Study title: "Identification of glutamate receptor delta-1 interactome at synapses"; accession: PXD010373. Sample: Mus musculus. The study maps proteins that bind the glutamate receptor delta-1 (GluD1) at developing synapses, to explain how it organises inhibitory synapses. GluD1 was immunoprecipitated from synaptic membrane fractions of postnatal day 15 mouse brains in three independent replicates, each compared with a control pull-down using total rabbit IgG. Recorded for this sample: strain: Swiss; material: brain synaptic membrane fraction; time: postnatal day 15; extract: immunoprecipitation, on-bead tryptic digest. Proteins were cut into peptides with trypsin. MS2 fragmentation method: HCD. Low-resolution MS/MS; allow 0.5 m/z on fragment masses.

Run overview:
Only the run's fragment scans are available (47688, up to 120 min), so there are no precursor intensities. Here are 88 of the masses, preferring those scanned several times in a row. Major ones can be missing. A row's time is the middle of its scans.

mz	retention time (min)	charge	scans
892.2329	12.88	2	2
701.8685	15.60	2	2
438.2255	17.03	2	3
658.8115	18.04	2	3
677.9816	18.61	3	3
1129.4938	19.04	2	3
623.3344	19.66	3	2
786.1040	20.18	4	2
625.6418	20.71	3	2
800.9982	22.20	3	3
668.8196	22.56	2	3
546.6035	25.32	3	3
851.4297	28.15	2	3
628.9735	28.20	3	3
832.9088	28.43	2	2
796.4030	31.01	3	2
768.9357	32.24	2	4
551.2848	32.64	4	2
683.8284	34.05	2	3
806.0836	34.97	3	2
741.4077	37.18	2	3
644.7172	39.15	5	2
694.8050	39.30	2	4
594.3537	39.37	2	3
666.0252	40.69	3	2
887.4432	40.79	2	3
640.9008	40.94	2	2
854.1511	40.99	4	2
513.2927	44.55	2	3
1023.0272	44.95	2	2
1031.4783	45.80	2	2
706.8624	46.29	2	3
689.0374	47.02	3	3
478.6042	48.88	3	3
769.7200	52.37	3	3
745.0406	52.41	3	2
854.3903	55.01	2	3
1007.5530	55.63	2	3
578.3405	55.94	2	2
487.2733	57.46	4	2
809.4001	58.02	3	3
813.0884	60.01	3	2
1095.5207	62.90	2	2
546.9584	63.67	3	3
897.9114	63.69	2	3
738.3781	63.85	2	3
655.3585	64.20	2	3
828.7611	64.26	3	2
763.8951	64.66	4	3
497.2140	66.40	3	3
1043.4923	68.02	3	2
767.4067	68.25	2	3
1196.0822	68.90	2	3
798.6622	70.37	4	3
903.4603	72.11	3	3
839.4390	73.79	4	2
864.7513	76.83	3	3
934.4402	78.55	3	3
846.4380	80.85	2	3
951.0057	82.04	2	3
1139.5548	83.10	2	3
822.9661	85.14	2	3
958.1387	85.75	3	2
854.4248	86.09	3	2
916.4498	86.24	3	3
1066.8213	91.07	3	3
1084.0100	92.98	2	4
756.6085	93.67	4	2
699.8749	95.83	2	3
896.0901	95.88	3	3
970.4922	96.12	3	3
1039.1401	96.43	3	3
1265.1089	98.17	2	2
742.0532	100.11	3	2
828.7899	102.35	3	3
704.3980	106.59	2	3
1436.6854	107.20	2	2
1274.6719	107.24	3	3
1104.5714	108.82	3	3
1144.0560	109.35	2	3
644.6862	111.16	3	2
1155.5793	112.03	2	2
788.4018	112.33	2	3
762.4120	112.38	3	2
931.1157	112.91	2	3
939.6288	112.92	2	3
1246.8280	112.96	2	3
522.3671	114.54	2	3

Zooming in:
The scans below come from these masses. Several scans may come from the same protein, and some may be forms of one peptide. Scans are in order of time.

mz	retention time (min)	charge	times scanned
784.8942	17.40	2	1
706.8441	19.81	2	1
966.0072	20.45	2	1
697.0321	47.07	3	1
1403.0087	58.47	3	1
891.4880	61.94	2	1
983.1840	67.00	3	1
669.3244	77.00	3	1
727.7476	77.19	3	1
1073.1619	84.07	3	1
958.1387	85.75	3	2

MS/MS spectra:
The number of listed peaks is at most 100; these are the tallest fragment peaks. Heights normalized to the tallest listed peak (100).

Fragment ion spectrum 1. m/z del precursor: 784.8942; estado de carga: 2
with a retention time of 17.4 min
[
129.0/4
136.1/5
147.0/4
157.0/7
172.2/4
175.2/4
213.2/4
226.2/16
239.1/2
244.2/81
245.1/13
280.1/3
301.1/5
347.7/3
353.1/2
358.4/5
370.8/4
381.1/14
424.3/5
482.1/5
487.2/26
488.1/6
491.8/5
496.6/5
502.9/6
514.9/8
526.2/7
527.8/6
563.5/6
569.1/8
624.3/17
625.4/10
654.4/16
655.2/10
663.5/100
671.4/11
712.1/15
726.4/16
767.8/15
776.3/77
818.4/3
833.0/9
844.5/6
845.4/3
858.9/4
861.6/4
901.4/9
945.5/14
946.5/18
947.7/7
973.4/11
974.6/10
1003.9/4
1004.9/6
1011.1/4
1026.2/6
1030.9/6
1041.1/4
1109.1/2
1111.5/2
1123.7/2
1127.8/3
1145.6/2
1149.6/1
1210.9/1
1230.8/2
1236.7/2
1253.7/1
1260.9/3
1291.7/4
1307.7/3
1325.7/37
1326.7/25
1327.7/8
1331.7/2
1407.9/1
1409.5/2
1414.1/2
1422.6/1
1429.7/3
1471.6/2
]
Candidate: RSQSFTHTPPADPK 85%
Matched peaks:
663.5  y12²⁺ or b12²⁺
244.2  y2 or b2
776.3  precursor-H2O²⁺
1325.7  y12
1326.7  y12 13C
946.5  y9-NH3
624.3  y6
654.4  y12-H2O²⁺ or b12-H2O²⁺
226.2  y2-H2O or b2-H2O
712.1  b13²⁺
945.5  b8
147.0  y1

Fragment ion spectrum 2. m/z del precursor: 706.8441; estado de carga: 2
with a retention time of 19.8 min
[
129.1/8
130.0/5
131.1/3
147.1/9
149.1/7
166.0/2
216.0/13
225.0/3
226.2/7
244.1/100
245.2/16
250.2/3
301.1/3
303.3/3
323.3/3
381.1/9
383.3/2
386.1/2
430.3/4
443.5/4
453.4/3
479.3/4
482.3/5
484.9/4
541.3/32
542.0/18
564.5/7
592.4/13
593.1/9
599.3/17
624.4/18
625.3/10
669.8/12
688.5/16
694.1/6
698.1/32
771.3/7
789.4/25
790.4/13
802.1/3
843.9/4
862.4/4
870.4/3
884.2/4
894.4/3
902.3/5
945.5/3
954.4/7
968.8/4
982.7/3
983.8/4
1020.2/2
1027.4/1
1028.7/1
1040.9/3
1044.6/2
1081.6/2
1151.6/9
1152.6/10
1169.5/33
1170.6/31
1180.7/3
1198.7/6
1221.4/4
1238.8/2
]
Against scan 1, the neutral mass is about 156.10 Da lighter. Recurring here: that scan's y1 and y6. Shifted by that mass: that scan's b8 to 789.4 (b7 here).
Candidate: SQSFTHTPPADPK 99%
Matched peaks:
244.1  y2
1169.5  b11
698.1  precursor-H2O²⁺
1170.6  b11 13C
789.4  b7
624.4  y6
599.3  y11²⁺
688.5  b6
216.0  b2
790.4  b7 13C
1152.6  b11-NH3
625.3  y6 13C
147.1  y1
1151.6  b11-H2O
129.1  y1-H2O
226.2  y2-H2O
771.3  b7-H2O
482.3  y9²⁺
430.3  y4
862.4  y8
945.5  y9-H2O

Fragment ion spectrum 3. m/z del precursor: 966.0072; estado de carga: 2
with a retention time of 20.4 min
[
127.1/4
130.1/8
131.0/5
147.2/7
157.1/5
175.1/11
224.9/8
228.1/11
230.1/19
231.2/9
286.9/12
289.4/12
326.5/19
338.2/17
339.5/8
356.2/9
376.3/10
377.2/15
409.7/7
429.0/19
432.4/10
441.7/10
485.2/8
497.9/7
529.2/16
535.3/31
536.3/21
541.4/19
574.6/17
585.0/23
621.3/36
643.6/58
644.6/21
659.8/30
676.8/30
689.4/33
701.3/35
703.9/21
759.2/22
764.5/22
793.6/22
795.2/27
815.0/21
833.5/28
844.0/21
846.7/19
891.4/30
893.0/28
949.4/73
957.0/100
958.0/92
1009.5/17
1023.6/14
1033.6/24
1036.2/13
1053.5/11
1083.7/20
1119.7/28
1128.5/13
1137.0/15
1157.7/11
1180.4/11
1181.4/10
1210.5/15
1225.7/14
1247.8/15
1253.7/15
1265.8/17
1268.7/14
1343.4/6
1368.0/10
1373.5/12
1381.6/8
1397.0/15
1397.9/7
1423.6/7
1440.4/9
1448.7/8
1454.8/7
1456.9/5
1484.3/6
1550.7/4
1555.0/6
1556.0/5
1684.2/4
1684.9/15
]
Candidate: RAPSKETTPVETVSAETK 90%
Matched peaks:
957.0  precursor-H2O²⁺
535.3  y5
893.0  b17²⁺
230.1  y2-H2O
377.2  y3
228.1  b2
130.1  y1-NH3
147.2  y1
1555.0  b15
1556.0  b15 13C

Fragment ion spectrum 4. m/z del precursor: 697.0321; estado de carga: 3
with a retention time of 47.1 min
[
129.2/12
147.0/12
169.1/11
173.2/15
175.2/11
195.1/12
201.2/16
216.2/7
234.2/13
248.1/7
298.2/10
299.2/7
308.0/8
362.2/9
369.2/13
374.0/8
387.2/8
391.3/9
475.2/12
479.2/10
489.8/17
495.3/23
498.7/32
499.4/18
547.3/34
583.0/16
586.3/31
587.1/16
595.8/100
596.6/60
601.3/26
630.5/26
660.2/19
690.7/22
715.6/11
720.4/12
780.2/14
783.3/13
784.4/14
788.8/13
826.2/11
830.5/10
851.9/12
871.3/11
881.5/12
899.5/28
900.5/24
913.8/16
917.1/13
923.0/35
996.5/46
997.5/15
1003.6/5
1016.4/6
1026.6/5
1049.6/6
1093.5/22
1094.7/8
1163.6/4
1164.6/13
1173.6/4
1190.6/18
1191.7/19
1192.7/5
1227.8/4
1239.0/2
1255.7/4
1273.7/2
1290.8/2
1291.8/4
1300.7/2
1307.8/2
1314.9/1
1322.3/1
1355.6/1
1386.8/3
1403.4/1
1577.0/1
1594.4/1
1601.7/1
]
Candidate: GASPVTPSTTPPPPTDPQLTK 99%
Matched peaks:
595.8  y11²⁺ or b13²⁺
996.5  y9 or b11
547.3  y10²⁺ or b12²⁺
498.7  b11²⁺
586.3  y5
899.5  y8
495.3  b6-H2O
1093.5  y10 or b12
1190.6  y11 or b13
784.4  y7-H2O
788.8  y15²⁺
881.5  y8-H2O or b10-H2O
129.2  b2 or y1-H2O
147.0  y1
830.5  y16-H2O²⁺
216.2  b3
248.1  y2
1016.4  y20²⁺
1291.8  y12
1173.6  y11-NH3
1273.7  y12-H2O
1577.0  y15

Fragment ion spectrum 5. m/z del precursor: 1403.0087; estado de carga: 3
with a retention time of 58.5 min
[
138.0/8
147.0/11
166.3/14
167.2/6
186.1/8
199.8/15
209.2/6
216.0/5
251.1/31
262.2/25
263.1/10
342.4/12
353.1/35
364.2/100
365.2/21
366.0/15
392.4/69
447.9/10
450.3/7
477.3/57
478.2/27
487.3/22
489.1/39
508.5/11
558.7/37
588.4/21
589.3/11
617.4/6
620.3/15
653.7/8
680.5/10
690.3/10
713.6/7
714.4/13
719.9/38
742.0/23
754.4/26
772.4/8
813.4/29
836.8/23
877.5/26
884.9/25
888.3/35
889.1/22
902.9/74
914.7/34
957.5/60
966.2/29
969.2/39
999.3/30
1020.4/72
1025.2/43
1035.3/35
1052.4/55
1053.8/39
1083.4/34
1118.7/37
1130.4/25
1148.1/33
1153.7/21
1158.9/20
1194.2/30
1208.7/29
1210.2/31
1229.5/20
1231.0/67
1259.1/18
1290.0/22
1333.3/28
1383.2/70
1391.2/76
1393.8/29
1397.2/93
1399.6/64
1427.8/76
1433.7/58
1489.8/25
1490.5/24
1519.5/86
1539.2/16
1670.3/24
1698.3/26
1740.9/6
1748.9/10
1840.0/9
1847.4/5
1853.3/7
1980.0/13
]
Candidate: IHLLPDLLQQSHSSSTSSTSSSPSSSQPTPTMSPQTPQDK 90%
Matched peaks:
364.2  b3
1397.2  precursor-H2O³⁺
1427.8  y13
477.3  b4
251.1  b2
813.4  y7
1698.3  b33²⁺
262.2  y2
1489.8  b29²⁺
884.9  b26³⁺
742.0  b13²⁺
487.3  y4
588.4  y5
365.2  b3 13C
1153.7  b10-H2O
1229.5  y11
714.4  y13²⁺
147.0  y1
1740.9  b16-NH3

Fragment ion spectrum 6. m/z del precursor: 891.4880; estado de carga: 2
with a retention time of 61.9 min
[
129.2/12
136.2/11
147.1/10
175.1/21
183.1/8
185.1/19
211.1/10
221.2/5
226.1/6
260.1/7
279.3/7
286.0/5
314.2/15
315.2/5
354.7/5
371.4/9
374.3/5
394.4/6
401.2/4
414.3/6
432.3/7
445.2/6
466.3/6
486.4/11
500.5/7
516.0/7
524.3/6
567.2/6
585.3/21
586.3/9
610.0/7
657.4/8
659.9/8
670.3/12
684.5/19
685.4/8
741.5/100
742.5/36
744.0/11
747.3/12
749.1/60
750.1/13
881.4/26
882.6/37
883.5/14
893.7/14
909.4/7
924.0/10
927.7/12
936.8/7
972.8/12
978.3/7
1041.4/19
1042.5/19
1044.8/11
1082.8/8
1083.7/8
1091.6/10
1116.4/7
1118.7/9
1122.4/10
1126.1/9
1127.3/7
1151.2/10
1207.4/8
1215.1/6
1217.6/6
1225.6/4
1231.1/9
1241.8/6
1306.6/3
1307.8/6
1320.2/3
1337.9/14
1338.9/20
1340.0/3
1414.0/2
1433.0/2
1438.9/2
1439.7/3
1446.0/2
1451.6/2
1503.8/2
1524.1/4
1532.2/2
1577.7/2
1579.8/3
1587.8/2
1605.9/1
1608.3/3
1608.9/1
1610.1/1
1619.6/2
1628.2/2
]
Candidate: VADWLVQNDPSLLRR 98%
Matched peaks:
741.5  y6
749.1  y12²⁺
882.6  precursor-H2O²⁺
742.5  y6 13C
585.3  b5
175.1  y1
1338.9  b12
684.5  b6
1041.4  b9
314.2  y2-NH3
586.3  b5 13C
685.4  b6 13C
909.4  b8-NH3
567.2  b5-H2O
1225.6  b11
1340.0  b12 13C
1579.8  a14
1451.6  b13

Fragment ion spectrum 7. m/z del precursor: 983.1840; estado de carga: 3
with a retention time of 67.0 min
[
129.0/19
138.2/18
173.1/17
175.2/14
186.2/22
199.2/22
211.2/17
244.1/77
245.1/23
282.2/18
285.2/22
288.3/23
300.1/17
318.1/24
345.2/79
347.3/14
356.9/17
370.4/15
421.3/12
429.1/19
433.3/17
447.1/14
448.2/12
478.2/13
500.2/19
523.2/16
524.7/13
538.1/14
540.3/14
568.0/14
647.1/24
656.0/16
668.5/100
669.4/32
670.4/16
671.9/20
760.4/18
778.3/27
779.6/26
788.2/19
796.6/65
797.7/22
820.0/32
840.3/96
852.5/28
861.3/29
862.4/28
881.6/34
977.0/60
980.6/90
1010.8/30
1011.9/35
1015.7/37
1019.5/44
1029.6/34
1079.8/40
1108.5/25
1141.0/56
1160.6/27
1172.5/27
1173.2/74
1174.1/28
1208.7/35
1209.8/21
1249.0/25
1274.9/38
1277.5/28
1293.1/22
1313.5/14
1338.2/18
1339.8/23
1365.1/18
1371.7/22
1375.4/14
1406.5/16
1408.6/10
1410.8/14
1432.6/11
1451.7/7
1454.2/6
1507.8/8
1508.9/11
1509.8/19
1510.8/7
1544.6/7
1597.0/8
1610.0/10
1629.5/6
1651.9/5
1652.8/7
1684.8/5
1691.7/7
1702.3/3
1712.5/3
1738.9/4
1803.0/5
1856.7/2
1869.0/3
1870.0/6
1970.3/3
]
Candidate: SISYSSQKAPSGVSETEEVALQPLLTPK selected as M+1 99%
Matched peaks:
668.5  y6
980.6  y9
345.2  y3
244.1  y2
796.6  y7
977.0  precursor-H2O³⁺
1019.5  b20²⁺
1079.8  y10
1208.7  y11
881.6  b8
669.4  y6 13C
1010.8  b20-H2O²⁺
779.6  y7-NH3
1108.5  a11
1249.0  y24²⁺
647.1  b13²⁺
288.3  b3
797.7  y7 13C
1209.8  y11 13C
173.1  a2 or y3²⁺
433.3  b4-H2O
538.1  b5
540.3  y10²⁺
1508.9  b15
1610.0  b16
1738.9  b17

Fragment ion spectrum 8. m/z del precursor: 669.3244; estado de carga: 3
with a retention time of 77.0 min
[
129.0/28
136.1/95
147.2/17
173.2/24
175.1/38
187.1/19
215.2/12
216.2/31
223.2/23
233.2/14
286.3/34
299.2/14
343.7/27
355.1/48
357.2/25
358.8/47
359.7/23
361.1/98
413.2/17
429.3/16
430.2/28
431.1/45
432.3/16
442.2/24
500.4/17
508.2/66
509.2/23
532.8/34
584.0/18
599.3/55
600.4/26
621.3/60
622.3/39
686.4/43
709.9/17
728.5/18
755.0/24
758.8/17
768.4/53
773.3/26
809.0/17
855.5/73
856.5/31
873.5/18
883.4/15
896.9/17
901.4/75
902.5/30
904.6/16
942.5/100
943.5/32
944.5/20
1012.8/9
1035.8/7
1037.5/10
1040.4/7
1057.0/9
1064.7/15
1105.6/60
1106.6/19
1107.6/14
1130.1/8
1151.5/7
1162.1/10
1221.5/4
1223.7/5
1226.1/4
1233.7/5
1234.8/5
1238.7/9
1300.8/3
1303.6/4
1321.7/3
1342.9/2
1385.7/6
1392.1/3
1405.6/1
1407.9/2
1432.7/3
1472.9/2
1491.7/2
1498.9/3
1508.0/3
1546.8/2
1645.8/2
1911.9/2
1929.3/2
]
Candidate: MRDPVSSQYSSFLFWR 99%
Matched peaks:
942.5  y7
361.1  y2
136.1  immonium Y
901.4  b8
855.5  y6
508.2  y3
1105.6  y8
621.3  y4
599.3  b5
768.4  y5
686.4  b6
175.1  y1
532.8  b9²⁺
943.5  y7 13C
856.5  y6 13C
902.5  b8 13C
343.7  b6²⁺
773.3  b7
600.4  b5 13C
442.2  b8-H2O²⁺
509.2  y3 13C
1106.6  y8 13C
873.5  a8
883.4  b8-H2O
1151.5  b10
1385.7  b12
1233.7  y9
1234.8  y9 13C
1303.6  y10-NH3
1221.5  b11-NH3
1645.8  b14

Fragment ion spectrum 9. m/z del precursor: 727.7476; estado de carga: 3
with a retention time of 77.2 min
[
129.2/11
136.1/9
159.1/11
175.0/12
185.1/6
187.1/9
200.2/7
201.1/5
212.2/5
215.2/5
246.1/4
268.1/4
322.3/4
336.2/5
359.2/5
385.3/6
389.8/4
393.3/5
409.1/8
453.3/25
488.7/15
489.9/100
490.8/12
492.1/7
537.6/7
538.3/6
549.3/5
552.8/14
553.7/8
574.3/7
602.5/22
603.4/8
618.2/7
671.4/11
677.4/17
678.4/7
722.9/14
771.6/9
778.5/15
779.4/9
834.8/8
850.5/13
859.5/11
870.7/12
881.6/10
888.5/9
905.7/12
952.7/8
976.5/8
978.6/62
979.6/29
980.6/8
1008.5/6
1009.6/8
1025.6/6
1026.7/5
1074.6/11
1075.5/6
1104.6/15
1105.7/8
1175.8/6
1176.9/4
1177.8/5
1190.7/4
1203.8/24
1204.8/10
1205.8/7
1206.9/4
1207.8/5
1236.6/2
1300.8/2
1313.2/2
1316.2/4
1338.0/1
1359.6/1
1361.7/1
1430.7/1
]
Candidate: RPPPWSLAAQVPPLPTLQGR 90%
Matched peaks:
489.9  y9²⁺
978.6  y9
979.6  y9 13C
453.3  b8²⁺
1203.8  b11
602.5  b11²⁺
488.7  b9²⁺
1104.6  b10
552.8  b10²⁺
175.0  y1
905.7  b8
671.4  y6
159.1  immonium W
129.2  a1
1204.8  b11 13C
881.6  y8
888.5  b8-NH3
976.5  b9
1105.7  b10 13C
574.3  y5
336.2  y6²⁺
215.2  y2-NH3
1300.8  b12

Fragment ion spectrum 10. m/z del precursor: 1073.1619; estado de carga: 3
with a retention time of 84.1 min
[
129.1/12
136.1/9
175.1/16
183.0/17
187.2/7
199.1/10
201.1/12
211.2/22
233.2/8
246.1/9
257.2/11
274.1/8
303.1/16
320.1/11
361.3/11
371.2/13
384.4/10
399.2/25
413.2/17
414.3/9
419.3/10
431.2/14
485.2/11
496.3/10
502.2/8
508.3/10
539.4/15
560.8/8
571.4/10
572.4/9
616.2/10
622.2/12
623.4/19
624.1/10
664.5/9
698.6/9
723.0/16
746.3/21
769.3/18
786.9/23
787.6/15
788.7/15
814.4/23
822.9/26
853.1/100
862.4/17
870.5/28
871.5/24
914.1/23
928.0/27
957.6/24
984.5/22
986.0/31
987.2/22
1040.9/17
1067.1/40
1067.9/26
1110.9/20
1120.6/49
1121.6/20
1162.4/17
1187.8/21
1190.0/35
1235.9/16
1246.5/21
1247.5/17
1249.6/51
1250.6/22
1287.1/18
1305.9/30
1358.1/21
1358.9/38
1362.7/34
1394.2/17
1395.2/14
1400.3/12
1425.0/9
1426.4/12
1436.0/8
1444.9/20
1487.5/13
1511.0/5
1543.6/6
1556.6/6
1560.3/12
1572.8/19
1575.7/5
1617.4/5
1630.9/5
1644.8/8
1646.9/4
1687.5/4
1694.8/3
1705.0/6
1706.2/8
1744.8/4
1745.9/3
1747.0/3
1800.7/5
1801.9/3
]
Candidate: MNGQASGTEQKNPEGDPLLEYSTFNFWR selected as M+1 99%
Matched peaks:
1249.6  y9
1120.6  y8
1067.1  precursor-H2O³⁺
1362.7  y10
986.0  y16²⁺
1305.9  y22-H2O²⁺
870.5  y6
928.0  b18²⁺
822.9  b16²⁺
957.6  y7
1250.6  y9 13C
984.5  b19²⁺
1358.1  y23²⁺
1246.5  b12
1121.6  y8 13C
1572.8  y12
862.4  b17-H2O²⁺
413.2  b4-H2O
1247.5  b12 13C
303.1  b3
175.1  y1
1235.9  y20²⁺
431.2  b4
361.3  y2
485.2  b5-NH3
508.3  y3
624.1  b12²⁺
246.1  b2
136.1  immonium Y
502.2  b5
1644.8  b16
1543.6  y27²⁺
1744.8  y14
1745.9  y14 13C

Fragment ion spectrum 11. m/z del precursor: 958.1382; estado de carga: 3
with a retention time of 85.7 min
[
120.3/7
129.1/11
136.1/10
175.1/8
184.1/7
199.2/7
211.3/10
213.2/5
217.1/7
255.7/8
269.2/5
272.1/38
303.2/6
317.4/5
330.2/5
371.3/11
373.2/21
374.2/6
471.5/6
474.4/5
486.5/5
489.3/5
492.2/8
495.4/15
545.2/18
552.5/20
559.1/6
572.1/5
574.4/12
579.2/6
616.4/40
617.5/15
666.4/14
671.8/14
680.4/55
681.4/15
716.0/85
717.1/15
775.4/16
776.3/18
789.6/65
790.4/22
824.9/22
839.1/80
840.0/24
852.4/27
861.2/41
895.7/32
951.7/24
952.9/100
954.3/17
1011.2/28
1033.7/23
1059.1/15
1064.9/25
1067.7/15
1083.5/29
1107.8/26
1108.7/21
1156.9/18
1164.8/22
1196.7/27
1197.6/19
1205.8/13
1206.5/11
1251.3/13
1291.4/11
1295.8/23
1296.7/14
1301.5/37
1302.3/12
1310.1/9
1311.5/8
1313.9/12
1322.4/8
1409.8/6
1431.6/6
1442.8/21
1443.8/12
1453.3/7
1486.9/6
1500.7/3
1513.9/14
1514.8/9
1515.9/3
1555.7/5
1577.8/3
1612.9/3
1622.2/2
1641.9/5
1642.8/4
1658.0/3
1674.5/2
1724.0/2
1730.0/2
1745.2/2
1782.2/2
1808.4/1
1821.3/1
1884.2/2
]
Candidate: RDPQELLHNQQAFVIEFFDGDTPR 99%
Matched peaks:
716.0  b12²⁺
839.1  b14²⁺
789.6  b13²⁺
680.4  b11²⁺
616.4  b10²⁺
272.1  y2 or b2
1301.5  y22²⁺ or b22²⁺
895.7  b15²⁺
1083.5  y9
1011.2  y17²⁺
852.4  b7
1033.7  b17²⁺
1164.8  b19²⁺
373.2  y3
552.5  b9²⁺
545.2  y5
954.3  y8
1067.7  y18²⁺
495.4  b8²⁺
129.1  a1
175.1  y1
374.2  y3 13C
1641.9  y14
1642.8  y14 13C
1577.8  b13

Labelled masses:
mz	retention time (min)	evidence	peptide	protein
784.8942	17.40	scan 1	RSQSFTHTPPADPK	Cep170b
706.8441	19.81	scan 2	SQSFTHTPPADPK	Cep170b
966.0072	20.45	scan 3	RAPSKETTPVETVSAETK	Cep170b
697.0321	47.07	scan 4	GASPVTPSTTPPPPTDPQLTK	Cep170b
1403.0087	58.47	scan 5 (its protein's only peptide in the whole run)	IHLLPDLLQQSHSSSTSSTSSSPSSSQPTPTMSPQTPQDK	non-specific serine/threonine protein kinase (Q6ZQ68) (rests on one peptide)
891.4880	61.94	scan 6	VADWLVQNDPSLLRR	Cep170b
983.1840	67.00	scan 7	SISYSSQKAPSGVSETEEVALQPLLTPK selected as M+1	Zdhhc5
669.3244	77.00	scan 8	MRDPVSSQYSSFLFWR	Mllt11
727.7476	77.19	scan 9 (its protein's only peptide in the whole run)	RPPPWSLAAQVPPLPTLQGR	Mtnap1 (rests on one peptide)
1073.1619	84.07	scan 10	MNGQASGTEQKNPEGDPLLEYSTFNFWR selected as M+1	Mllt11
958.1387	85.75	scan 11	RDPQELLHNQQAFVIEFFDGDTPR	Cep170b

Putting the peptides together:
- Scans 1, 2, 3, 4, 6 and 11: 6 peptides of Centrosomal protein of 170 kDa protein B (Cep170b, Q80U49). These scans cover residues 296-328, 392-415, 418-431 and 532-552 of its 1574 residues.
- Scans 8 and 10: 2 peptides of Protein AF1q (Mllt11, P97783). These scans cover residues 1-16 and 49-76 of its 90 residues.